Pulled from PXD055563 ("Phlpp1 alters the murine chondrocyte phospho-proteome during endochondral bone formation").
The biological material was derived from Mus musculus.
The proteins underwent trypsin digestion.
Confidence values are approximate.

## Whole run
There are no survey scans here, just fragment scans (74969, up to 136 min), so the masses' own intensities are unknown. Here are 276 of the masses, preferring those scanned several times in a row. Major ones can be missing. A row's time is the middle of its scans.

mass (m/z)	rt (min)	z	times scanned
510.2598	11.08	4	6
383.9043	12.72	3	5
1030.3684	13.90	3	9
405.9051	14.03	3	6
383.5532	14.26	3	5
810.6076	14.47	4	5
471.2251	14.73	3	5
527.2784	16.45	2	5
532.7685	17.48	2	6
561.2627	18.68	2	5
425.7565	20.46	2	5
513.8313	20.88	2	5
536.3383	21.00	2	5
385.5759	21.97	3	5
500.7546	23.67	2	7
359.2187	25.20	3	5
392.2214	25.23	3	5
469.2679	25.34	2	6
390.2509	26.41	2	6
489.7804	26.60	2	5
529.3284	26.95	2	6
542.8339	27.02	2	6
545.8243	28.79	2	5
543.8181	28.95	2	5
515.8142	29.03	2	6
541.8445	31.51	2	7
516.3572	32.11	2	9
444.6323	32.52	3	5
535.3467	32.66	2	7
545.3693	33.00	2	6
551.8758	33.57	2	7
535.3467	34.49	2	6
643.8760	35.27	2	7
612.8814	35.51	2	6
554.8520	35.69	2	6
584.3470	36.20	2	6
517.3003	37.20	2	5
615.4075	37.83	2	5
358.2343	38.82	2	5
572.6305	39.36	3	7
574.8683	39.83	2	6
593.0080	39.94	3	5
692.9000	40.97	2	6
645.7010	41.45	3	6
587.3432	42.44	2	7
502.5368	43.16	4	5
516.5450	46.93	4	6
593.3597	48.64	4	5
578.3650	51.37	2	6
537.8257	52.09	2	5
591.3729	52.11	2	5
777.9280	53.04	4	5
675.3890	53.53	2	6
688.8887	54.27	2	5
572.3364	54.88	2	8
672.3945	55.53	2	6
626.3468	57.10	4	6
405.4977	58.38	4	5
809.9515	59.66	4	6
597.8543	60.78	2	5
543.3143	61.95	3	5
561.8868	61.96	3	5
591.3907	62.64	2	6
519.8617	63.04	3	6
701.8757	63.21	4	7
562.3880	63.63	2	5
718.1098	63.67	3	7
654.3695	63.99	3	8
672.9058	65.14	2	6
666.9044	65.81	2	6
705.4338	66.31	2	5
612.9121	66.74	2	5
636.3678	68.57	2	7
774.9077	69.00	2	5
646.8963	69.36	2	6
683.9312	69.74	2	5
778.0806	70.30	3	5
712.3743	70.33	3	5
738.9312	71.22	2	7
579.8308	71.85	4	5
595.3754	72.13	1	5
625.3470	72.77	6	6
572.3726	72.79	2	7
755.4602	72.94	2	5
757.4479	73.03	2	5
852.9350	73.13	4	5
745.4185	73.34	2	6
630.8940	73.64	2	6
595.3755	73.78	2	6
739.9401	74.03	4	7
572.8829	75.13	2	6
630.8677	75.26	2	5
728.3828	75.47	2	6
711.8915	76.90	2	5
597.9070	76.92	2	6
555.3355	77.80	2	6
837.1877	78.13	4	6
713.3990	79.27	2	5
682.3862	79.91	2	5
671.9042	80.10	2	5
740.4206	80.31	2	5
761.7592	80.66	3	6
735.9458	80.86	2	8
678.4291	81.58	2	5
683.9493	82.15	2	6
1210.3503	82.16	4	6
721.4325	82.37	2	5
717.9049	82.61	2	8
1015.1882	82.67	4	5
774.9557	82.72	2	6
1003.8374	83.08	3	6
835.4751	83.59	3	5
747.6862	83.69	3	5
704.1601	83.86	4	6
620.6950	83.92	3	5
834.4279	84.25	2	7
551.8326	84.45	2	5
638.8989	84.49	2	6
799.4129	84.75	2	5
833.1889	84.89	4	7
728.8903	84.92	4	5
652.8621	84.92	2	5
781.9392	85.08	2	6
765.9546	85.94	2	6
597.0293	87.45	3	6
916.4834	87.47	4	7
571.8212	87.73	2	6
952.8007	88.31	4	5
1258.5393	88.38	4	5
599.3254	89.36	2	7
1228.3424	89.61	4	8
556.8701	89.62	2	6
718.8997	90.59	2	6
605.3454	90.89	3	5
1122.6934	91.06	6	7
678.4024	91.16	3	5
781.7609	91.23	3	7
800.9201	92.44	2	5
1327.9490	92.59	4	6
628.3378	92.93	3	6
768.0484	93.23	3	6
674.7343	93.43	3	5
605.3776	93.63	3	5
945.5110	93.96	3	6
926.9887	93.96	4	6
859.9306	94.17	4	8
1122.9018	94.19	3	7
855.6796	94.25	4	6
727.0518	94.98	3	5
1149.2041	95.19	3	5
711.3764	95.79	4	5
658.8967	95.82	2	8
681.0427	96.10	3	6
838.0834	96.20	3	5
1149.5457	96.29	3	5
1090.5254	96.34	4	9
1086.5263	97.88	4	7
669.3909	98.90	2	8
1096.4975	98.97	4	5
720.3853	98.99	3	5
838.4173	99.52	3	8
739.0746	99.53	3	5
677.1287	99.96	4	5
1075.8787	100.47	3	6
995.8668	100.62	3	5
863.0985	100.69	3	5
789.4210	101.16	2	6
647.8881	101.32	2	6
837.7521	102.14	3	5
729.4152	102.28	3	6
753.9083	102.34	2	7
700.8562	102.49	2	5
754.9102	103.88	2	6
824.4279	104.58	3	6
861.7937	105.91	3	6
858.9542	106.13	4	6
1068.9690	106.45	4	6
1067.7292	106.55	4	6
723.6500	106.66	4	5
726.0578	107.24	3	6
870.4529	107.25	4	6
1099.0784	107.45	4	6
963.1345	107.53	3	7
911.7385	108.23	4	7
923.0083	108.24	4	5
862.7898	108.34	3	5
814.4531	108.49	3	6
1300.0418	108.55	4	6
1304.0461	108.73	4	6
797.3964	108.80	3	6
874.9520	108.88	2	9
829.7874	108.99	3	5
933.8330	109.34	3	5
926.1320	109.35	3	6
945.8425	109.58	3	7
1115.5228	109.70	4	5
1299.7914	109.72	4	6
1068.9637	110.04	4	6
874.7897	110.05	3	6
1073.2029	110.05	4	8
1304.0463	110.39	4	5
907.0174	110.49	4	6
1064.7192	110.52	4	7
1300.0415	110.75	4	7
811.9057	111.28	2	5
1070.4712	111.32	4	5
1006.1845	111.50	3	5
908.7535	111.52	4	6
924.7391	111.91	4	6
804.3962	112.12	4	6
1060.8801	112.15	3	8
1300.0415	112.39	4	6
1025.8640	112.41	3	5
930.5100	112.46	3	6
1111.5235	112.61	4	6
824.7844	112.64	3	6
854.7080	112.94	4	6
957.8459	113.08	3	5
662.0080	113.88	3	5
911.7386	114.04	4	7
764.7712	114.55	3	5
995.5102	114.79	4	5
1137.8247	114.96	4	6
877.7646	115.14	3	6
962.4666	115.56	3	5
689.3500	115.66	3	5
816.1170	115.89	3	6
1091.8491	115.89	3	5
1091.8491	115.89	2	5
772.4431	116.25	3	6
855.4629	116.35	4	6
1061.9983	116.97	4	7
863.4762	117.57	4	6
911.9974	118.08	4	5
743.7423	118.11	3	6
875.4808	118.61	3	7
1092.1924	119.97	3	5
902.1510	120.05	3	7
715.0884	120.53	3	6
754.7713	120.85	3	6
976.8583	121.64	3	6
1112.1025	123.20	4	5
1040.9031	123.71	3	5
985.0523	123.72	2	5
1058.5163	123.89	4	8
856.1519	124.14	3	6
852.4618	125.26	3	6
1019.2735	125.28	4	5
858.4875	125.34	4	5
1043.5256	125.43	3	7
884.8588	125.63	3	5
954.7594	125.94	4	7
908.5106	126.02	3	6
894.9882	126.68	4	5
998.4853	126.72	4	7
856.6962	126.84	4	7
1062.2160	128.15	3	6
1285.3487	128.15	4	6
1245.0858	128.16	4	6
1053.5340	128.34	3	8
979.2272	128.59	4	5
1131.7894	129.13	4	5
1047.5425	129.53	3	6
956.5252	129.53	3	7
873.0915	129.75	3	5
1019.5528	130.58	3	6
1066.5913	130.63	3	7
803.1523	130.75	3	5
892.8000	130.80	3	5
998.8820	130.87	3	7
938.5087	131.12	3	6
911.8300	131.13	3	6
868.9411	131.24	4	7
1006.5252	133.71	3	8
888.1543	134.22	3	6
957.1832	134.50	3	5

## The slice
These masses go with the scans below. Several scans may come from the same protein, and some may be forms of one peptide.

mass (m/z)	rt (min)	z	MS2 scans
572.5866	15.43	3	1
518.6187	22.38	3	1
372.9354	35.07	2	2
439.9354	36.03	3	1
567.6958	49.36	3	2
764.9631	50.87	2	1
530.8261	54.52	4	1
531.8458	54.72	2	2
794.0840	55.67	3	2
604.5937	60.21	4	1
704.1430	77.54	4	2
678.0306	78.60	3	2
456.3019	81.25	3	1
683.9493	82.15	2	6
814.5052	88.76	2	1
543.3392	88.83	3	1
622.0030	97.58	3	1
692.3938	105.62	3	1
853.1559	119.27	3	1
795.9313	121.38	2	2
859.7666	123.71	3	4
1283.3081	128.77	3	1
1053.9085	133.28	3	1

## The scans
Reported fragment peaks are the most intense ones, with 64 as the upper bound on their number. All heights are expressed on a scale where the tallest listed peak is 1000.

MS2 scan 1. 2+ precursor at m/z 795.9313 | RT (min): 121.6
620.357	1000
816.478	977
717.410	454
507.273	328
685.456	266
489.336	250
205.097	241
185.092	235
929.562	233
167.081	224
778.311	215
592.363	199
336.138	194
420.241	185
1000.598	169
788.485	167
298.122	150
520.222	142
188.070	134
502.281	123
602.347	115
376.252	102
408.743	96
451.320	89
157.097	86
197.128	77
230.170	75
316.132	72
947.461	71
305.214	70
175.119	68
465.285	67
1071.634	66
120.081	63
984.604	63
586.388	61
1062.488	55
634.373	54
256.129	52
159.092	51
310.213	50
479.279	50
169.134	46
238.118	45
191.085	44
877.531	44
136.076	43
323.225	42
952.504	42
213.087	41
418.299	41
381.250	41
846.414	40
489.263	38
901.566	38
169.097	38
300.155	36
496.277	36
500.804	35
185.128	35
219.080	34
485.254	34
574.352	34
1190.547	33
Interpreted peaks:
* 205.097 = y1 +W
* 336.138 = y2 +M
* 520.222 = y4 +PS
* 420.241 = b1 +[+304.2071]-D
* 507.273 = b2 +S
* 620.357 = b3 +L
* 717.410 = b4 +P
* 816.478 = b5 +V
* 929.562 = b6 +I
* 1000.598 = b7 +A
* 1071.634 = b8 +A
* 489.263 = b2-H2O
* 602.347 = b3-H2O
* 479.279 = a2
* 592.363 = a3
* 788.485 = a5
* 901.566 = a6
* 157.097 = internal PS-CO
* 167.081 = internal PS-H2O
* 169.097 = internal AP
* 169.134 = internal PV-CO
* 185.092 = internal PS
* 185.128 = internal IA
* 191.085 = internal SM-CO
* 197.128 = internal PV
* 219.080 = internal SM
* 238.118 = internal APS-H2O
* 256.129 = internal APS
* 298.122 = internal PSM-H2O
* 310.213 = internal LPV
* 316.132 = internal PSM
* 381.250 = internal PVIA
* 159.092 = immonium W
* 305.214 = tag ion
Assignment: [+304.2071]-DSLPVIAAPSMW
Reliability: confident
Other candidates: nothing close
Protein: Golgi resident protein GCP60 (Acbd3, Q8BMP6)

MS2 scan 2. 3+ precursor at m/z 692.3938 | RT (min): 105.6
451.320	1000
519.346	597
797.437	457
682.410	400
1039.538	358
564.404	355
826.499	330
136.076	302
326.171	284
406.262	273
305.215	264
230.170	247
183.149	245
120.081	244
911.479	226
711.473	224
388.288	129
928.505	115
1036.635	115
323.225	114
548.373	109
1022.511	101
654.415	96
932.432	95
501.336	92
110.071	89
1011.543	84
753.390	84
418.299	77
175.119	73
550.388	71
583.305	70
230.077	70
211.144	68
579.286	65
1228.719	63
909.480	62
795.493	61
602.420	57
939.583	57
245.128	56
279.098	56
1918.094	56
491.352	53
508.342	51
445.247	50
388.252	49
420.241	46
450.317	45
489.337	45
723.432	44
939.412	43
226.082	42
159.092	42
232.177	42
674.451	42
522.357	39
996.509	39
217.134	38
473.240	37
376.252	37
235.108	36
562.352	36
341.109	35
Interpreted peaks:
* 451.320 = y1 +K[+304.2071]
* 564.404 = y2 +L
* 711.473 = y3 +F
* 826.499 = y4 +D
* 939.583 = y5 +I
* 1036.635 = y6 +P
* 406.262 = b1 +[+304.2071]-T
* 519.346 = b2 +L
* 682.410 = b3 +Y
* 797.437 = b4 +N[+0.9840]
* 911.479 = b5 +N
* 1039.538 = b6 +Q
* 501.336 = b2-H2O
* 1022.511 = b6-NH3
* 491.352 = a2
* 654.415 = a3
* 1011.543 = a6
* 183.149 = internal PI-CO
* 211.144 = internal PI
* 230.077 = internal N[+0.9840]N
* 279.098 = internal YN[+0.9840]
* 326.171 = internal PID
* 473.240 = internal PIDF
* 120.081 = immonium F
* 136.076 = immonium Y
* 305.215 = tag ion
Assignment: [+304.2071]-TLYN[+0.9840]NQPIDFLK[+304.2071]
Reliability: confident
Other candidates: nothing close
Protein: Bleomycin hydrolase (Blmh, Q8R016)

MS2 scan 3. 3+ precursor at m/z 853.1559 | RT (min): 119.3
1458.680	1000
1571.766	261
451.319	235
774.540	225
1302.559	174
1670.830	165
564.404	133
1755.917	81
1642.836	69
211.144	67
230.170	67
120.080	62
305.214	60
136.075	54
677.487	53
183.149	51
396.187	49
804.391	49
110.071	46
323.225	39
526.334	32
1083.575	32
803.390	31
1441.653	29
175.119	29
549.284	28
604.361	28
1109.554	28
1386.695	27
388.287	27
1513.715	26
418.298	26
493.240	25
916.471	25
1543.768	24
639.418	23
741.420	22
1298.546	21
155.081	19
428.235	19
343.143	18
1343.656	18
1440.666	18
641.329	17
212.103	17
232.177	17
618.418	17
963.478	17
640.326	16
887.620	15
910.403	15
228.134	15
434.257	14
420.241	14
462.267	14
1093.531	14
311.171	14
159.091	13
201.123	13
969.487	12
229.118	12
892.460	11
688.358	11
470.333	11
Interpreted peaks:
* 451.319 = y1 +K[+304.2071]
* 564.404 = y2 +I
* 677.487 = y3 +L
* 774.540 = y4 +P
* 887.620 = y5 +I
* 434.257 = b1 +[+304.2071]-E
* 549.284 = b2 +D
* 1109.554 = b6
* 1343.656 = b8 +FS
* 1458.680 = b9 +D
* 1571.766 = b10 +I
* 1670.830 = b11 +V
* 892.460 = b12^2 +I
* 688.358 = b3-NH3
* 963.478 = b5-NH3
* 1440.666 = b9-H2O
* 1441.653 = b9-NH3
* 1543.768 = a10
* 1642.836 = a11
* 183.149 = internal IP-CO
* 201.123 = internal DI-CO
* 211.144 = internal IP
* 229.118 = internal DI
* 120.080 = immonium F
* 305.214 = tag ion
Assignment: [+304.2071]-EDRFQEFSDIVIPLIK[+304.2071]
Reliability: confident
Other candidates: nothing close
Protein: Proteasome adapter and scaffold protein ECM29 (Ecpas, Q6PDI5)

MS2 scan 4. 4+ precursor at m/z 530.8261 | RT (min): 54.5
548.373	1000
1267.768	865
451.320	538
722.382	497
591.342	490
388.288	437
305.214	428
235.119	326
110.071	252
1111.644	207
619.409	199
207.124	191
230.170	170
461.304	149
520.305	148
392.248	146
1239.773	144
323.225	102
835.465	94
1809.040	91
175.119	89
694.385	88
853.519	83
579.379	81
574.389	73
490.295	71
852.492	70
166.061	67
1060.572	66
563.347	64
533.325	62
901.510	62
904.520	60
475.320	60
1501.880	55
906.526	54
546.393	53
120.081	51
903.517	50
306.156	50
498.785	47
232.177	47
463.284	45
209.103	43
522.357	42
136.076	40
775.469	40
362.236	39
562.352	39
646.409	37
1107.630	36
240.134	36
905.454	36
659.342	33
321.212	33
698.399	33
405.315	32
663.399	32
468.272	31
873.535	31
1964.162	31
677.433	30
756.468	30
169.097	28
Interpreted peaks:
* 451.320 = y1 +K[+304.2071]
* 548.373 = y2 +P
* 619.409 = y3 +A
* 756.468 = y4 +H
* 853.519 = y5 +P
* 392.248 = b1 +[+304.2071]-S
* 463.284 = b2 +A
* 520.305 = b3 +G
* 591.342 = b4 +A
* 722.382 = b5 +M
* 835.465 = b6 +L
* 1267.768 = b7 +K[+304.2071]
* 1501.880 = b9 +PH
* 563.347 = a4
* 694.385 = a5
* 1239.773 = a7
* 169.097 = internal AP
* 207.124 = internal PH-CO
* 209.103 = internal HA
* 235.119 = internal PH
* 306.156 = internal PHA
* 546.393 = internal LK[+304.2071]
* 677.433 = internal MLK[+304.2071]
* 110.071 = immonium H
* 305.214 = tag ion
Assignment: [+304.2071]-SAGAMLK[+304.2071]PHAPK[+304.2071]
Reliability: confident
Other candidates: nothing close
Protein: Proteasome adapter and scaffold protein ECM29 (Ecpas, Q6PDI5)

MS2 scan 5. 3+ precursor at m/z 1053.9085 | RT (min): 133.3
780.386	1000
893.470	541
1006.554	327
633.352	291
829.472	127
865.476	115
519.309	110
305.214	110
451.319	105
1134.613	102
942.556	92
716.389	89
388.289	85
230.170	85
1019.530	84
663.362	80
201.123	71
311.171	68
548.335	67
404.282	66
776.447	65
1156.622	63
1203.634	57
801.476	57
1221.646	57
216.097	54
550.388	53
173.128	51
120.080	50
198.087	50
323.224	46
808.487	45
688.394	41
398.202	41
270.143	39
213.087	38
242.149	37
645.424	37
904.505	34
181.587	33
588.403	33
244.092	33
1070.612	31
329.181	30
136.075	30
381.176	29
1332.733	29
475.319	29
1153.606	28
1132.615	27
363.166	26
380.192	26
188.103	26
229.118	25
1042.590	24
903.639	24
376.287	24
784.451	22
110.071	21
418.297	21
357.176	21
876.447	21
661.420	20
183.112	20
Interpreted peaks:
* 381.176 = y3 +NTF
* 1156.622 = y7
* 404.282 = b1 +[+304.2071]-V
* 519.309 = b2 +D
* 633.352 = b3 +N
* 780.386 = b4 +M[+15.9949]
* 893.470 = b5 +I
* 1006.554 = b6 +I
* 1134.613 = b7 +Q
* 1221.646 = b8 +S
* 363.166 = y3-H2O
* 716.389 = b4-CH4SO
* 829.472 = b5-CH4SO
* 876.447 = b5-NH3
* 942.556 = b6-CH4SO
* 1070.612 = b7-CH4SO
* 1203.634 = b8-H2O
* 376.287 = a1
* 865.476 = a5
* 173.128 = internal SI-CO
* 183.112 = internal SI-H2O
* 188.103 = internal QS-CO
* 198.087 = internal QS-H2O
* 201.123 = internal SI
* 216.097 = internal QS
* 229.118 = internal LD
* 242.149 = internal IQ
* 244.092 = internal DQ
* 311.171 = internal IQS-H2O
* 329.181 = internal IQS
* 357.176 = internal LDQ
* 548.335 = internal DK[+304.2071]
* 661.420 = internal LDK[+304.2071]
* 663.362 = internal DK[+304.2071]D
* 776.447 = internal LDK[+304.2071]D
* 120.080 = immonium F
* 305.214 = tag ion
Assignment: [+304.2071]-VDNM[+15.9949]IIQSISLLDQLDK[+304.2071]DINTF
Reliability: fairly confident
Other candidates: nothing close
Protein: Nucleolar protein 56 (Nop56, Q9D6Z1)

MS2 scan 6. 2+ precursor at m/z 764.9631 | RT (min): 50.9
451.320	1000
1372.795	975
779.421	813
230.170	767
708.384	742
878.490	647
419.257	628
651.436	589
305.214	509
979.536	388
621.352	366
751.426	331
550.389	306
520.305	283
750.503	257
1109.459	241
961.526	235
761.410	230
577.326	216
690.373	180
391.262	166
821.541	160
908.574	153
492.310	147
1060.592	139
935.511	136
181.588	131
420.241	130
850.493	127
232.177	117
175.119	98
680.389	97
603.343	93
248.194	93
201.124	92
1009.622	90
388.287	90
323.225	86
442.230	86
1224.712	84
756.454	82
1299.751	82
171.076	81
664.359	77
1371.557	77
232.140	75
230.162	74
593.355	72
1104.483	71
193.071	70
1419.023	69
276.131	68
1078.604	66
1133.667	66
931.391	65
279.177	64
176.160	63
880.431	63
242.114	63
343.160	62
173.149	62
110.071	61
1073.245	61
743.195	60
Interpreted peaks:
* 451.320 = y1 +K[+304.2071]
* 550.389 = y2 +V
* 651.436 = y3 +T
* 750.503 = y4 +V
* 821.541 = y5 +A
* 908.574 = y6 +S
* 1009.622 = y7 +T
* 419.257 = b1 +[+304.2071]-N
* 520.305 = b2 +T
* 621.352 = b3 +T
* 708.384 = b4 +S
* 779.421 = b5 +A
* 878.490 = b6 +V
* 979.536 = b7 +T
* 1078.604 = b8 +V
* 603.343 = b3-H2O
* 690.373 = b4-H2O
* 761.410 = b5-H2O
* 961.526 = b7-H2O
* 1060.592 = b8-H2O
* 391.262 = a1
* 492.310 = a2
* 593.355 = a3
* 680.389 = a4
* 751.426 = a5
* 850.493 = a6
* 756.454 = precursor-NH3^2
* 201.124 = internal VT
* 305.214 = tag ion
Assignment: [+304.2071]-NTTSAVTVK[+304.2071]
Reliability: confident
Other candidates: nothing close
Protein: Large ribosomal subunit protein eL43 (Rpl37a, P61514)

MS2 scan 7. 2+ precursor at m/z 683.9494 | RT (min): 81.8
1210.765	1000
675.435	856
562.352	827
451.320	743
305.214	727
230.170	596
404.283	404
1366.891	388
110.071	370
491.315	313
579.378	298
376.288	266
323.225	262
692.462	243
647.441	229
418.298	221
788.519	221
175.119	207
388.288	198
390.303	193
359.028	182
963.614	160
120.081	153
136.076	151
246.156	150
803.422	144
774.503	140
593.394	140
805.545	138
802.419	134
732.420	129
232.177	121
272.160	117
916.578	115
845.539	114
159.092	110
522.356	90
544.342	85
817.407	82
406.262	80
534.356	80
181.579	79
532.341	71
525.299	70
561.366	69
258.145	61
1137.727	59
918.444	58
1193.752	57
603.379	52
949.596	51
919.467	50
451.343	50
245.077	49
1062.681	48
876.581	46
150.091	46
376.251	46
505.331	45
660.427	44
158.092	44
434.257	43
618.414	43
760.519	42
Interpreted peaks:
* 451.320 = y1 +K[+304.2071]
* 579.378 = y2 +Q
* 692.462 = y3 +I
* 805.545 = y4 +L
* 876.581 = y5 +A
* 963.614 = y6 +S
* 404.283 = b1 +[+304.2071]-V
* 491.315 = b2 +S
* 562.352 = b3 +A
* 675.435 = b4 +L
* 788.519 = b5 +I
* 916.578 = b6 +Q
* 561.366 = y2-H2O
* 544.342 = b3-H2O
* 376.288 = a1
* 534.356 = a3
* 647.441 = a4
* 1366.891 = precursor
* 272.160 = internal SAL
* 305.214 = tag ion
Assignment: [+304.2071]-VSALIQK[+304.2071]
Reliability: confident
Other candidates: nothing close
Protein: Bleomycin hydrolase (Blmh, Q8R016)

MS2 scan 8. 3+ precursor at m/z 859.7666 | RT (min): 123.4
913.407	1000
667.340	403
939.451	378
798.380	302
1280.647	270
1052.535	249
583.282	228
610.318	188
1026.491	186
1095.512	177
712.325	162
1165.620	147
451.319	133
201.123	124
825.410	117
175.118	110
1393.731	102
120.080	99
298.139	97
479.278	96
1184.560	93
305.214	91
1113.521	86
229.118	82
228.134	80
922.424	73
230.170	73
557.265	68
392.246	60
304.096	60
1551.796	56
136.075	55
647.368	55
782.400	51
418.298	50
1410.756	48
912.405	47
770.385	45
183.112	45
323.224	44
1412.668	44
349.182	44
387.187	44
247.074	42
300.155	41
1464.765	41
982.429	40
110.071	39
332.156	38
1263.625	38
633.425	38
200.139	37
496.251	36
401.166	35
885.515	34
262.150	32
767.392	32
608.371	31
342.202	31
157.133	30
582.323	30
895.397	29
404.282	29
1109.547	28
Interpreted peaks:
* 175.118 = y1 +R
* 262.150 = y2 +S
* 349.182 = y3 +S
* 496.251 = y4 +F
* 583.282 = y5 +S
* 712.325 = y6 +E
* 825.410 = y7 +I
* 939.451 = y8 +N
* 1052.535 = y9 +I
* 1165.620 = y10 +L
* 1280.647 = y11 +D
* 1393.731 = y12 +I
* 1464.765 = y13 +A
* 1551.796 = y14 +S
* 392.246 = b1 +[+304.2071]-S
* 479.278 = b2 +S
* 610.318 = b3 +M
* 667.340 = b4 +G
* 798.380 = b5 +M
* 913.407 = b6 +D
* 1026.491 = b7 +I
* 1113.521 = b8 +S
* 1184.560 = b9 +A
* 1412.668 = b11 +ID
* 332.156 = y3-NH3
* 922.424 = y8-NH3
* 1263.625 = y11-NH3
* 767.392 = y14-H2O^2
* 895.397 = b6-H2O
* 1095.512 = b8-H2O
* 582.323 = a3
* 770.385 = a5
* 183.112 = internal IS-H2O
* 200.139 = internal IN-CO
* 201.123 = internal IS
* 228.134 = internal IN
* 229.118 = internal DI
* 247.074 = internal MD
* 300.155 = internal AID
* 304.096 = internal GMD
* 342.202 = internal IDL
* 387.187 = internal DISA
* 120.080 = immonium F
* 305.214 = tag ion
Assignment: [+304.2071]-SSMGMDISAIDLINIESFSSR
Reliability: confident
Other candidates: nothing close
Protein: Nucleolar protein 56 (Nop56, Q9D6Z1)

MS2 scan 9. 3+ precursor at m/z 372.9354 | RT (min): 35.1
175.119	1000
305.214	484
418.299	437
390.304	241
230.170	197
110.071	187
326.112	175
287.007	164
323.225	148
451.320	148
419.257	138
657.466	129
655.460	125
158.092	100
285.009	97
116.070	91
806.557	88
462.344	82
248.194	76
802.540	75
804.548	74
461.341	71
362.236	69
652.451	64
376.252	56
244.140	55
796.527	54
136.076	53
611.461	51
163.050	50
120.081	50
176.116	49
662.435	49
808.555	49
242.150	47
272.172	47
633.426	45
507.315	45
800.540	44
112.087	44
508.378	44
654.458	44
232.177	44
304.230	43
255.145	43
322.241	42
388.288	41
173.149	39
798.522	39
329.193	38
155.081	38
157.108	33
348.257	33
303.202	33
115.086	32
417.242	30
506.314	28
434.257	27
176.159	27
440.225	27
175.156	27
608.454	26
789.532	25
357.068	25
Interpreted peaks: nothing assigned
Assignment: unknown

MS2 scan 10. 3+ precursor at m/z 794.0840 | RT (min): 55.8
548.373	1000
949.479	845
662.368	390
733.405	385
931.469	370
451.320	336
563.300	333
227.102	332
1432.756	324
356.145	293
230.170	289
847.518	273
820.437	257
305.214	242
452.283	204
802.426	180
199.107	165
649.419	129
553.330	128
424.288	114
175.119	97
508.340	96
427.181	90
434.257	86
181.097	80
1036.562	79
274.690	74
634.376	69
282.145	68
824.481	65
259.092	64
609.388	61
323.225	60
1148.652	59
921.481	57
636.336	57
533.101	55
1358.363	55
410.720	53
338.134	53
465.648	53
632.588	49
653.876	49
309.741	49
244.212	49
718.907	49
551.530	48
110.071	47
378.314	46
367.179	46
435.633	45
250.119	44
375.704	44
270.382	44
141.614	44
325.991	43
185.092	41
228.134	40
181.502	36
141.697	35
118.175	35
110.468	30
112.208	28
Interpreted peaks:
* 451.320 = y1 +K[+304.2071]
* 548.373 = y2 +P
* 274.690 = y2^2
* 649.419 = y3 +T
* 847.518 = y5 +PT
* 434.257 = b1 +[+304.2071]-E
* 563.300 = b2 +E
* 662.368 = b3 +V
* 733.405 = b4 +A
* 820.437 = b5 +S
* 949.479 = b6 +E
* 802.426 = b5-H2O
* 931.469 = b6-H2O
* 634.376 = a3
* 921.481 = a6
* 181.097 = internal PT-H2O
* 185.092 = internal SP
* 199.107 = internal PT
* 227.102 = internal EP
* 259.092 = internal EE
* 338.134 = internal EPE-H2O
* 356.145 = internal EPE
* 427.181 = internal PEEA
* 305.214 = tag ion
Assignment: [+304.2071]-EEVASEPEEAASPTTPK[+304.2071]
Reliability: confident
Other candidates: nothing close
Protein: Nucleolar protein 56 (Nop56, Q9D6Z1)

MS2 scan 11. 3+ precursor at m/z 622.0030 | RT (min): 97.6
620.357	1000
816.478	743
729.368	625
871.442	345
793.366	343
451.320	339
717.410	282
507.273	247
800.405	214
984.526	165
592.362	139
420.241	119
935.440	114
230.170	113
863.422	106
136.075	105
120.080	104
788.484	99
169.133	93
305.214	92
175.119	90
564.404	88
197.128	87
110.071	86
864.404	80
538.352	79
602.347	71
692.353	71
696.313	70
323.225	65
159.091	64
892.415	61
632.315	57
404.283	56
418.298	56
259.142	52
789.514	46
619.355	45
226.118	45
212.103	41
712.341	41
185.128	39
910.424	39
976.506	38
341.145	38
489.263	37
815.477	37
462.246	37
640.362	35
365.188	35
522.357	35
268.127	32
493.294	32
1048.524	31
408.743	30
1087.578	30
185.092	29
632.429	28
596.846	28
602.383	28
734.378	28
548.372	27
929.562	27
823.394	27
Relative to scan 1, this peptide measures about 273.14 Da heavier. The peaks in common include scan 1's b1, b2, b3, b4, b5 and b6. Shifted by that mass: that scan's y4 to 793.366 (y6 here).
Interpreted peaks:
* 175.119 = y1 +R
* 462.246 = y3 +WT
* 696.313 = y5 +SM[+15.9949]
* 793.366 = y6 +P
* 864.404 = y7 +A
* 935.440 = y8 +A
* 1048.524 = y9 +I
* 420.241 = b1 +[+304.2071]-D
* 507.273 = b2 +S
* 620.357 = b3 +L
* 717.410 = b4 +P
* 816.478 = b5 +V
* 929.562 = b6 +I
* 259.142 = y2-NH3
* 632.315 = y5-CH4SO
* 729.368 = y6-CH4SO
* 800.405 = y7-CH4SO
* 871.442 = y8-CH4SO
* 984.526 = y9-CH4SO
* 489.263 = b2-H2O
* 602.347 = b3-H2O
* 592.362 = a3
* 788.484 = a5
* 169.133 = internal PV-CO
* 185.092 = internal PS
* 185.128 = internal IA
* 197.128 = internal PV
* 159.091 = immonium W
* 305.214 = tag ion
Assignment: [+304.2071]-DSLPVIAAPSM[+15.9949]WTR
Reliability: confident
Other candidates: nothing close
Protein: Golgi resident protein GCP60 (Acbd3, Q8BMP6)

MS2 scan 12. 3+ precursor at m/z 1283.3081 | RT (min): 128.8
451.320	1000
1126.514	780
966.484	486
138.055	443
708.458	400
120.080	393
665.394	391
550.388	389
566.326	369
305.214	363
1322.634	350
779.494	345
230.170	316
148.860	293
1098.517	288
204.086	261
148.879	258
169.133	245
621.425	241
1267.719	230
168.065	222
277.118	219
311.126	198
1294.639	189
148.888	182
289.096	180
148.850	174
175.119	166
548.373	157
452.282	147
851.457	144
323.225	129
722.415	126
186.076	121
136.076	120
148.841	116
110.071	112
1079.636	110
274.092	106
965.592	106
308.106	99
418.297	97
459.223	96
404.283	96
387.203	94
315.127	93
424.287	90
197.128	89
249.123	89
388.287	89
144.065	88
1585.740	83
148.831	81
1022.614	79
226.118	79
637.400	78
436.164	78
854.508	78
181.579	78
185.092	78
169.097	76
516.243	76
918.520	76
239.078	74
Interpreted peaks:
* 451.320 = y1 +K[+304.2071]
* 550.388 = y2 +V
* 621.425 = y3 +A
* 708.458 = y4 +S
* 779.494 = y5 +A
* 965.592 = y7 +SV
* 1022.614 = y8 +G
* 1079.636 = y9 +G
* 1267.719 = y11 +ST
* 452.282 = b1 +[+304.2071]-F
* 566.326 = b2 +N
* 665.394 = b3 +V
* 722.415 = b4 +G
* 851.457 = b5 +E
* 966.484 = b6 +D
* 1126.514 = b7 +C[+57.0215]
* 1322.634 = b9 +PV
* 424.287 = a1
* 637.400 = a3
* 1098.517 = a7
* 1294.639 = a9
* 169.133 = internal PV-CO
* 197.128 = internal PV
* 249.123 = internal FE-CO
* 277.118 = internal FE
* 289.096 = internal C[+57.0215]Q
* 308.106 = internal FC[+57.0215]
* 436.164 = internal FC[+57.0215]Q
* 459.223 = internal PVFD
* 516.243 = internal PVFDG
* 120.080 = immonium F
* 305.214 = tag ion
Assignment: [+304.2071]-FNVGEDC[+57.0215]PVFDGLFEFC[+57.0215]QLSTGGSVASAVK[+304.2071] via the M+2 peak
Reliability: confident
Other candidates: nothing close
Protein: Histone deacetylase 1 (Hdac1, O09106)

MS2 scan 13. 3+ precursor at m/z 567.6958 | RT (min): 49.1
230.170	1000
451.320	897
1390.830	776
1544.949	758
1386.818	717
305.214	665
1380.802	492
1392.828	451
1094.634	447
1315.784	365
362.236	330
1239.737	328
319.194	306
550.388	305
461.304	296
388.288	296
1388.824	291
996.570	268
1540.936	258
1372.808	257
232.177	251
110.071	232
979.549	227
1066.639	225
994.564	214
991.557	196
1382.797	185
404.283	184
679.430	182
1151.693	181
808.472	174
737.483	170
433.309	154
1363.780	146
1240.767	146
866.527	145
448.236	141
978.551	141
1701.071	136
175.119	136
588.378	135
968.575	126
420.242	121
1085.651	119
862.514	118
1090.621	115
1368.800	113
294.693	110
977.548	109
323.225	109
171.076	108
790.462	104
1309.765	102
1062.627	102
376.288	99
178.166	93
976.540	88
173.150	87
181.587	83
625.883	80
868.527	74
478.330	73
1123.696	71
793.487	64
Interpreted peaks:
* 451.320 = y1 +K[+304.2071]
* 550.388 = y2 +V
* 679.430 = y3 +E
* 808.472 = y4 +E
* 1240.767 = y5 +K[+304.2071]
* 362.236 = b1 +[+304.2071]-G
* 461.304 = b2 +V
* 1151.693 = b5 +K[+304.2071]EE
* 625.883 = b6^2 +V
* 790.462 = y4-H2O
* 433.309 = a2
* 1123.696 = a5
* 1701.071 = precursor
* 305.214 = tag ion
Assignment: [+304.2071]-GVK[+304.2071]EEVK[+304.2071]
Reliability: confident
Other candidates: nothing close
Protein: Histone deacetylase 1 (Hdac1, O09106)

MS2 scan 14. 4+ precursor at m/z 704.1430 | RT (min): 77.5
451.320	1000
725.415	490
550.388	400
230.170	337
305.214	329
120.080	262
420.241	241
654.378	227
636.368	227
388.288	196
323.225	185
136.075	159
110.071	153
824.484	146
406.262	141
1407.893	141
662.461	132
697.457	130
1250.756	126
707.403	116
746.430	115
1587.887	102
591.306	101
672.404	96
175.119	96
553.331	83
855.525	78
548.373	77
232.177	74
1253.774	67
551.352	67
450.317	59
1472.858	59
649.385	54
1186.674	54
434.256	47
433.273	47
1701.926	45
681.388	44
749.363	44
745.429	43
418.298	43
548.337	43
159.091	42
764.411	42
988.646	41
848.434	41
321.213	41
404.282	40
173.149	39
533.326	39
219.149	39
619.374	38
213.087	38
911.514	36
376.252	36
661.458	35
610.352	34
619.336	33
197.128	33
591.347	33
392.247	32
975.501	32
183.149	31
Interpreted peaks:
* 451.320 = y1 +K[+304.2071]
* 550.388 = y2 +V
* 697.457 = y3 +F
* 855.525 = y5 +GT
* 406.262 = b1 +[+304.2071]-T
* 553.331 = b2 +F
* 654.378 = b3 +T
* 725.415 = b4 +A
* 824.484 = b5 +V
* 911.514 = b6 +S
* 1472.858 = b8 +EK[+304.2071]
* 1587.887 = b9 +D
* 1701.926 = b10 +N
* 636.368 = b3-H2O
* 707.403 = b4-H2O
* 548.337 = internal K[+304.2071]D
* 649.385 = internal SEK[+304.2071]
* 764.411 = internal SEK[+304.2071]D
* 120.080 = immonium F
* 305.214 = tag ion
Assignment: [+304.2071]-TFTAVSEK[+304.2071]DNQEGTFVK[+304.2071]
Reliability: confident
Other candidates: nothing close
Protein: Bleomycin hydrolase (Blmh, Q8R016)

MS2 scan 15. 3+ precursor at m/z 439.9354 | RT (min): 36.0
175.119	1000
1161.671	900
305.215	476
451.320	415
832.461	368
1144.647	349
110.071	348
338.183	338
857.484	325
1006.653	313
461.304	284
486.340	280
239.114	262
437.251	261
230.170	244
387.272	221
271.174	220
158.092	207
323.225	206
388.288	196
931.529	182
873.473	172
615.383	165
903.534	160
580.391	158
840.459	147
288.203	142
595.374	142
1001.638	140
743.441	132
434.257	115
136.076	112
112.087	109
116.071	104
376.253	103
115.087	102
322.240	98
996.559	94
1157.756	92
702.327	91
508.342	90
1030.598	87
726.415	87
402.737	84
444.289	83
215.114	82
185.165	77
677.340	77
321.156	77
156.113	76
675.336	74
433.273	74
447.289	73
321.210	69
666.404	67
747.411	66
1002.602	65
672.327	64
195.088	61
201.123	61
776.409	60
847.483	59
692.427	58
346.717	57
Interpreted peaks:
* 175.119 = y1 +R
* 288.203 = y2 +L
* 387.272 = y3 +V
* 486.340 = y4 +V
* 615.383 = y5 +E
* 743.441 = y6 +Q
* 857.484 = y7 +N
* 832.461 = b4
* 931.529 = b5 +V
* 1030.598 = b6 +V
* 158.092 = y1-NH3
* 271.174 = y2-NH3
* 726.415 = y6-NH3
* 840.459 = y7-NH3
* 903.534 = a5
* 1002.602 = a6
* 434.257 = precursor-NH3^3
* 112.087 = immonium R-NH3
* 305.215 = tag ion
Assignment: [+304.2071]-RNQEVVLR
Reliability: confident
Other candidates: nothing close
Protein: Kinesin-like protein KIF21A (Kif21a, Q9QXL2)

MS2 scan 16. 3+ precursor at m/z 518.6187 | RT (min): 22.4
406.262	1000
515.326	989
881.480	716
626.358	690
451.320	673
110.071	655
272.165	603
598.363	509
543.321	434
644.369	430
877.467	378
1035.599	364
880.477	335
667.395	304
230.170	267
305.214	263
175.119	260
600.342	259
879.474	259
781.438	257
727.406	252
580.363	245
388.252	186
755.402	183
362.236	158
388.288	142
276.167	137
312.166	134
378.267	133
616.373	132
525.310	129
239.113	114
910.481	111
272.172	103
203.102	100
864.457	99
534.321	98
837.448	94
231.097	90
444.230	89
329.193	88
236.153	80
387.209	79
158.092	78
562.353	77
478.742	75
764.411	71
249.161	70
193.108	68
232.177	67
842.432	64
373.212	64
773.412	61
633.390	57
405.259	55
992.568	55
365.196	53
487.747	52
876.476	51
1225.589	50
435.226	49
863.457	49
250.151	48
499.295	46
Interpreted peaks:
* 451.320 = y1 +K[+304.2071]
* 580.363 = y2 +E
* 667.395 = y3 +S
* 781.438 = y4 +N
* 910.481 = y5 +E
* 406.262 = b1 +[+304.2071]-T
* 543.321 = b2 +H
* 272.165 = b2^2
* 644.369 = b3 +T
* 773.412 = b4 +E
* 387.209 = b4^2
* 444.230 = b5^2 +N
* 487.747 = b6^2 +S
* 562.353 = y2-H2O
* 764.411 = y4-NH3
* 525.310 = b2-H2O
* 626.358 = b3-H2O
* 755.402 = b4-H2O
* 435.226 = b5-H2O^2
* 478.742 = b6-H2O^2
* 378.267 = a1
* 515.326 = a2
* 616.373 = a3
* 203.102 = internal TE-CO
* 231.097 = internal TE
* 239.113 = internal HT
* 110.071 = immonium H
* 305.214 = tag ion
Assignment: [+304.2071]-THTENSEK[+304.2071]
Reliability: confident
Other candidates: nothing close
Protein: Golgi resident protein GCP60 (Acbd3, Q8BMP6)

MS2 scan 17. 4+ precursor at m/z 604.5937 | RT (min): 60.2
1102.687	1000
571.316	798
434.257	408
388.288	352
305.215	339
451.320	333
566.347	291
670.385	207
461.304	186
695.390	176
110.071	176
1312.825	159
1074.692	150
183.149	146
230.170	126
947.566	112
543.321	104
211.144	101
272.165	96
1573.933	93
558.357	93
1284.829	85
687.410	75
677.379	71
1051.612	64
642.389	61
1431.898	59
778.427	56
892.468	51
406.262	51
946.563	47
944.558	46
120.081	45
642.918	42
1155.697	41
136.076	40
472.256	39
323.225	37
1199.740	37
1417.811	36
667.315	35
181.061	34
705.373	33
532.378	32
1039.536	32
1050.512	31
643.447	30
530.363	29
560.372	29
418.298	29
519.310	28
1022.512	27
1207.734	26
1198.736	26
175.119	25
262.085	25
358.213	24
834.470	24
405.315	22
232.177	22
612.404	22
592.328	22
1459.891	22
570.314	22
Interpreted peaks:
* 451.320 = y1 +K[+304.2071]
* 566.347 = y2 +D
* 695.390 = y3 +E
* 434.257 = b1 +[+304.2071]-E
* 571.316 = b2 +H
* 670.385 = b3 +V
* 1102.687 = b4 +K[+304.2071]
* 1199.740 = b5 +P
* 1312.825 = b6 +L
* 1459.891 = b7 +F
* 1573.933 = b8 +N
* 677.379 = y3-H2O
* 778.427 = y4-CH4SO
* 892.468 = y5-CH4SO
* 1039.536 = y6-CH4SO
* 406.262 = a1
* 543.321 = a2
* 642.389 = a3
* 1074.692 = a4
* 1284.829 = a6
* 1431.898 = a7
* 183.149 = internal PL-CO
* 211.144 = internal PL
* 262.085 = internal NM[+15.9949]
* 358.213 = internal PLF
* 472.256 = internal PLFN
* 530.363 = internal K[+304.2071]P
* 532.378 = internal VK[+304.2071]
* 643.447 = internal K[+304.2071]PL
* 110.071 = immonium H
* 120.081 = immonium F
* 305.215 = tag ion
Assignment: [+304.2071]-EHVK[+304.2071]PLFNM[+15.9949]EDK[+304.2071]
Reliability: confident
Other candidates: nothing close
Protein: Bleomycin hydrolase (Blmh, Q8R016)

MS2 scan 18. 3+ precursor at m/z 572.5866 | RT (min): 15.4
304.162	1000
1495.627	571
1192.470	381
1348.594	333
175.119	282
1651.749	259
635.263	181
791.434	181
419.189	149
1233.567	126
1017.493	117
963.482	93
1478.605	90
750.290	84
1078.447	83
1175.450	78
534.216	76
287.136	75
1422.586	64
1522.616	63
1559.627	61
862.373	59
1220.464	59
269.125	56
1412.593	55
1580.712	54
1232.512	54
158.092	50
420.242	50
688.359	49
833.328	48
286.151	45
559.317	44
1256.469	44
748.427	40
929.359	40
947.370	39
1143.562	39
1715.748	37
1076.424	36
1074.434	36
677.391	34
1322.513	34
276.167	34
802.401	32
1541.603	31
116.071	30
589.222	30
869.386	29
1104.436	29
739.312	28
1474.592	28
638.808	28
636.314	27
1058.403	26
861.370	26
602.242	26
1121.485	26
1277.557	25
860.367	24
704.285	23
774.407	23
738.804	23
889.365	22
Interpreted peaks:
* 175.119 = y1 +R
* 304.162 = y2 +E
* 419.189 = y3 +D
* 534.216 = y4 +D
* 635.263 = y5 +T
* 750.290 = y6 +D
* 420.242 = b1 +[+304.2071]-D
* 1412.593 = b9
* 158.092 = y1-NH3
* 286.151 = y2-H2O
* 287.136 = y2-NH3
* 833.328 = y7-CH4SO
* 947.370 = y8-CH4SO
* 1232.512 = y10-CH4SO
* 559.317 = b2-NH3
* 688.359 = b3-NH3
* 802.401 = b4-NH3
* 1017.493 = b6-CH4SO
* 1233.567 = b8-CH4SO
* 1348.594 = b9-CH4SO
* 677.391 = a3
* 1715.748 = precursor
Assignment: [+304.2071]-DRENM[+15.9949]DTDDER
Reliability: confident
Other candidates: nothing close
Protein: 60S ribosomal export protein NMD3 (Nmd3, Q99L48)

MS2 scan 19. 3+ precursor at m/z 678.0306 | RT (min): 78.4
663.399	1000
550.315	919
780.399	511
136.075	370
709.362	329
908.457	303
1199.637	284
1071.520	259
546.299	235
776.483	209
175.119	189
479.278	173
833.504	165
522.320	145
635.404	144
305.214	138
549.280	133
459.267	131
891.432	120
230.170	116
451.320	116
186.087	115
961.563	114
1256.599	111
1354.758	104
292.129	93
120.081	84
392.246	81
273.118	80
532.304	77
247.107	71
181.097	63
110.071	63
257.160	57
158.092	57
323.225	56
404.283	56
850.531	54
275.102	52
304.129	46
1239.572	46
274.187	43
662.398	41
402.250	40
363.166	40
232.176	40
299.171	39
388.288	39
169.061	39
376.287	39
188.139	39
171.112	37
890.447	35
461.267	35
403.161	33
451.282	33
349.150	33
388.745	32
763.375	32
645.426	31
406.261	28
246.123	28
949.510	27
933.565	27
Interpreted peaks:
* 175.119 = y1 +R
* 274.187 = y2 +V
* 459.267 = y4 +GQ
* 546.299 = y5 +S
* 709.362 = y6 +Y
* 780.399 = y7 +A
* 908.457 = y8 +Q
* 1071.520 = y9 +Y
* 1256.599 = y11 +GQ
* 392.246 = b1 +[+304.2071]-S
* 479.278 = b2 +S
* 550.315 = b3 +A
* 663.399 = b4 +I
* 776.483 = b5 +L
* 833.504 = b6 +G
* 961.563 = b7 +Q
* 158.092 = y1-NH3
* 257.160 = y2-NH3
* 763.375 = y7-NH3
* 890.447 = y8-H2O
* 891.432 = y8-NH3
* 1239.572 = y11-NH3
* 461.267 = b2-H2O
* 532.304 = b3-H2O
* 451.282 = a2
* 522.320 = a3
* 635.404 = a4
* 933.565 = a7
* 171.112 = internal LG
* 186.087 = internal GQ
* 273.118 = internal SGQ
* 292.129 = internal QY
* 299.171 = internal LGQ
* 349.150 = internal GQY
* 363.166 = internal YQA
* 136.075 = immonium Y
* 305.214 = tag ion
Assignment: [+304.2071]-SSAILGQYQAYSGQVR
Reliability: confident
Other candidates: nothing close
Protein: GDH/6PGL endoplasmic bifunctional protein (H6pd, Q8CFX1)

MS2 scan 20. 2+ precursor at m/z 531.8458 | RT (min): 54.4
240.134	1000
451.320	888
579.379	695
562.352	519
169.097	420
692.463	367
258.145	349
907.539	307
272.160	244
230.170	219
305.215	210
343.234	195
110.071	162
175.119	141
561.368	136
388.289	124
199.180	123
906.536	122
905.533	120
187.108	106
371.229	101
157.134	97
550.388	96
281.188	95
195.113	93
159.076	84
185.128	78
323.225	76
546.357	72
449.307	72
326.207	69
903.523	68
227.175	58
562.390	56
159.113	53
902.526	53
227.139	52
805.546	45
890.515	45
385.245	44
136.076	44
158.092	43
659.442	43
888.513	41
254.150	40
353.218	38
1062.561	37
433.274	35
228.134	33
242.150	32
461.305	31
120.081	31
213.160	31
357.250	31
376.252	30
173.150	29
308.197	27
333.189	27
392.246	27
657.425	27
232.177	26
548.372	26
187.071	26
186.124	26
Compared with scan 7, the neutral mass is about 304.21 Da lighter. Shared peaks include scan 7's y1, y2, y3 and y4. Shifted by that mass: that scan's b2 to 187.108, b3 to 258.145, b4 to 371.229.
Interpreted peaks:
* 451.320 = y1 +K[+304.2071]
* 579.379 = y2 +Q
* 692.463 = y3 +I
* 805.546 = y4 +L
* 187.108 = b2 +VS
* 258.145 = b3 +A
* 371.229 = b4 +L
* 561.368 = y2-H2O
* 562.352 = y2-NH3
* 169.097 = b2-H2O
* 240.134 = b3-H2O
* 353.218 = b4-H2O
* 159.113 = a2
* 343.234 = a4
* 157.134 = internal AL-CO
* 159.076 = internal SA
* 185.128 = internal AL
* 199.180 = internal LI-CO
* 227.175 = internal LI
* 242.150 = internal IQ
* 254.150 = internal SAL-H2O
* 272.160 = internal SAL
* 385.245 = internal SALI
* 305.215 = tag ion
Assignment: VSALIQK[+304.2071]
Reliability: confident
Other candidates: nothing close
Protein: Bleomycin hydrolase (Blmh, Q8R016)

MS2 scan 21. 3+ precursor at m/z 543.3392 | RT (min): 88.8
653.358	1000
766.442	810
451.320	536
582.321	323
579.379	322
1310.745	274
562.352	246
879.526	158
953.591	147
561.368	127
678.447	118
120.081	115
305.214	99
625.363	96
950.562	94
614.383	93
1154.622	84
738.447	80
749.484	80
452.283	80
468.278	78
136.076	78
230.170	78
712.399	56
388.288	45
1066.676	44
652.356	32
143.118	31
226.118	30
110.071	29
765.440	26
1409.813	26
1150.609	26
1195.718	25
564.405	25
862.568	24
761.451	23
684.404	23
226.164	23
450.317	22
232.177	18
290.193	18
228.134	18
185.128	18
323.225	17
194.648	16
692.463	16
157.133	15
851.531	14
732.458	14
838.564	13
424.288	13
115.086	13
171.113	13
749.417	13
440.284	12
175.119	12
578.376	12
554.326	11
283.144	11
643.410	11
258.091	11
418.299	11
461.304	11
Interpreted peaks:
* 451.320 = y1 +K[+304.2071]
* 226.164 = y1^2
* 579.379 = y2 +Q
* 290.193 = y2^2
* 678.447 = y3 +V
* 749.484 = y4 +A
* 862.568 = y5 +L
* 468.278 = b1 +[+304.2071]-Y
* 582.321 = b2 +N
* 653.358 = b3 +A
* 766.442 = b4 +L
* 879.526 = b5 +L
* 950.562 = b6 +A
* 561.368 = y2-H2O
* 562.352 = y2-NH3
* 732.458 = y4-NH3
* 749.417 = b4-NH3
* 440.284 = a1
* 554.326 = a2
* 625.363 = a3
* 738.447 = a4
* 851.531 = a5
* 143.118 = internal AV-CO
* 157.133 = internal AL-CO
* 171.113 = internal AV
* 185.128 = internal AL
* 228.134 = internal VQ
* 136.076 = immonium Y
* 305.214 = tag ion
Assignment: [+304.2071]-YNALLAVQK[+304.2071]
Reliability: confident
Other candidates: nothing close
Protein: V-type proton ATPase subunit H (Atp6v1h, Q8BVE3)

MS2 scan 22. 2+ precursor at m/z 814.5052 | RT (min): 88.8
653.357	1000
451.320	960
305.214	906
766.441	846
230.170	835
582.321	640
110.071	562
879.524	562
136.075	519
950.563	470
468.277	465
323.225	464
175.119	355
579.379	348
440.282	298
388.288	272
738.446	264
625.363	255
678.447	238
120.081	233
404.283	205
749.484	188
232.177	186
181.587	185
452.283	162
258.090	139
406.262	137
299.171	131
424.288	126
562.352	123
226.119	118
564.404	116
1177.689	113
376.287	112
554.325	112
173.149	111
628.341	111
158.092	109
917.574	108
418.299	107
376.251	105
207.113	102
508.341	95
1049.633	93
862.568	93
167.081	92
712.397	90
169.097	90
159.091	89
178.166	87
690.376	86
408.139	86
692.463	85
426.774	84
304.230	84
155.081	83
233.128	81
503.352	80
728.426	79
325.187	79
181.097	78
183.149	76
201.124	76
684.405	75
The same neutral mass as scan 21, at another charge and at about the same time. Recurring here: that scan's b4, b5, b6, y1, y2, y3, y4 and y5.
Interpreted peaks:
* 451.320 = y1 +K[+304.2071]
* 579.379 = y2 +Q
* 678.447 = y3 +V
* 749.484 = y4 +A
* 862.568 = y5 +L
* 468.277 = b1 +[+304.2071]-Y
* 582.321 = b2 +N
* 653.357 = b3 +A
* 766.441 = b4 +L
* 879.524 = b5 +L
* 950.563 = b6 +A
* 1049.633 = b7 +V
* 1177.689 = b8 +Q
* 562.352 = y2-NH3
* 440.282 = a1
* 554.325 = a2
* 625.363 = a3
* 738.446 = a4
* 299.171 = internal NAL
* 136.075 = immonium Y
* 305.214 = tag ion
Assignment: [+304.2071]-YNALLAVQK[+304.2071]
Reliability: confident
Other candidates: nothing close
Protein: V-type proton ATPase subunit H (Atp6v1h, Q8BVE3)

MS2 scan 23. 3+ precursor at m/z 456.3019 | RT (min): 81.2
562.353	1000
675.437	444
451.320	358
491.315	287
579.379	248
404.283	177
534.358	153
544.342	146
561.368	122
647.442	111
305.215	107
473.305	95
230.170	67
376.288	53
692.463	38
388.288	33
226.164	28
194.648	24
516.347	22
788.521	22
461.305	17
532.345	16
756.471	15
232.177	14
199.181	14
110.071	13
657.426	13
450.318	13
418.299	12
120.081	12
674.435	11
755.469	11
The same neutral mass as scan 7, in a different charge state. The peaks in common include that scan's b1, b2, b3, b4, b5, y1, y2 and y3.
Interpreted peaks:
* 451.320 = y1 +K[+304.2071]
* 226.164 = y1^2
* 579.379 = y2 +Q
* 692.463 = y3 +I
* 404.283 = b1 +[+304.2071]-V
* 491.315 = b2 +S
* 562.353 = b3 +A
* 675.437 = b4 +L
* 788.521 = b5 +I
* 561.368 = y2-H2O
* 473.305 = b2-H2O
* 544.342 = b3-H2O
* 657.426 = b4-H2O
* 376.288 = a1
* 534.358 = a3
* 647.442 = a4
* 305.215 = tag ion
Assignment: [+304.2071]-VSALIQK[+304.2071]
Reliability: fairly confident
Other candidates: nothing close
Protein: Bleomycin hydrolase (Blmh, Q8R016)

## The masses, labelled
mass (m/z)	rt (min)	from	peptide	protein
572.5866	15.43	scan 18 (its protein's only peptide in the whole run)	[+304.2071]-DRENM[+15.9949]DTDDER	Nmd3 (rests on one peptide)
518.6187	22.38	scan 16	[+304.2071]-THTENSEK[+304.2071]	Acbd3
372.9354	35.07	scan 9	unassigned	-
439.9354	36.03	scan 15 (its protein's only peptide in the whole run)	[+304.2071]-RNQEVVLR	Kif21a (rests on one peptide)
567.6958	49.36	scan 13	[+304.2071]-GVK[+304.2071]EEVK[+304.2071]	Hdac1
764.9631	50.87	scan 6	[+304.2071]-NTTSAVTVK[+304.2071]	Rpl37a
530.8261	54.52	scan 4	[+304.2071]-SAGAMLK[+304.2071]PHAPK[+304.2071]	Ecpas
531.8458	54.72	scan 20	VSALIQK[+304.2071]	Blmh
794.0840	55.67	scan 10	[+304.2071]-EEVASEPEEAASPTTPK[+304.2071]	Nop56
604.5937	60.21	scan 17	[+304.2071]-EHVK[+304.2071]PLFNM[+15.9949]EDK[+304.2071]	Blmh
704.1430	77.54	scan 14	[+304.2071]-TFTAVSEK[+304.2071]DNQEGTFVK[+304.2071]	Blmh
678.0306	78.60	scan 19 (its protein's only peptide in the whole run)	[+304.2071]-SSAILGQYQAYSGQVR	H6pd (rests on one peptide)
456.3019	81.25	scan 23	[+304.2071]-VSALIQK[+304.2071]	Blmh
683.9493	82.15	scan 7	[+304.2071]-VSALIQK[+304.2071]	Blmh
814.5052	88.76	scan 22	[+304.2071]-YNALLAVQK[+304.2071]	Atp6v1h
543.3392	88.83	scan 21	[+304.2071]-YNALLAVQK[+304.2071]	Atp6v1h
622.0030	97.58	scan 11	[+304.2071]-DSLPVIAAPSM[+15.9949]WTR	Acbd3
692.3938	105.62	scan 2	[+304.2071]-TLYN[+0.9840]NQPIDFLK[+304.2071]	Blmh
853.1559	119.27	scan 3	[+304.2071]-EDRFQEFSDIVIPLIK[+304.2071]	Ecpas
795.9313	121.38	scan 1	[+304.2071]-DSLPVIAAPSMW	Acbd3
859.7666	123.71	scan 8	[+304.2071]-SSMGMDISAIDLINIESFSSR	Nop56
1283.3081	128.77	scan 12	[+304.2071]-FNVGEDC[+57.0215]PVFDGLFEFC[+57.0215]QLSTGGSVASAVK[+304.2071] via the M+2 peak	Hdac1
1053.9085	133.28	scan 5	[+304.2071]-VDNM[+15.9949]IIQSISLLDQLDK[+304.2071]DINTF	Nop56

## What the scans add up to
- Scans 1, 11 and 16: 3 peptides of Golgi resident protein GCP60 (Acbd3, Q8BMP6). These scans cover residues 337-344 and 361-374 of its 525 residues.
- Scans 2, 7, 14, 17, 20 and 23: 4 peptides of Bleomycin hydrolase (Blmh, Q8R016). These scans cover residues 11-17, 256-267, 298-309 and 375-391 of its 455 residues.
- Scans 3 and 4: 2 peptides of Proteasome adapter and scaffold protein ECM29 (Ecpas, Q6PDI5). These scans cover residues 1279-1290 and 1643-1658 of its 1840 residues.
- Scans 5, 8 and 10: 3 peptides of Nucleolar protein 56 (Nop56, Q9D6Z1). These scans cover residues 164-185, 250-270 and 532-548 of its 580 residues.
- Scans 12 and 13: 2 peptides of Histone deacetylase 1 (Hdac1, O09106). These scans cover residues 94-123 and 474-480 of its 482 residues.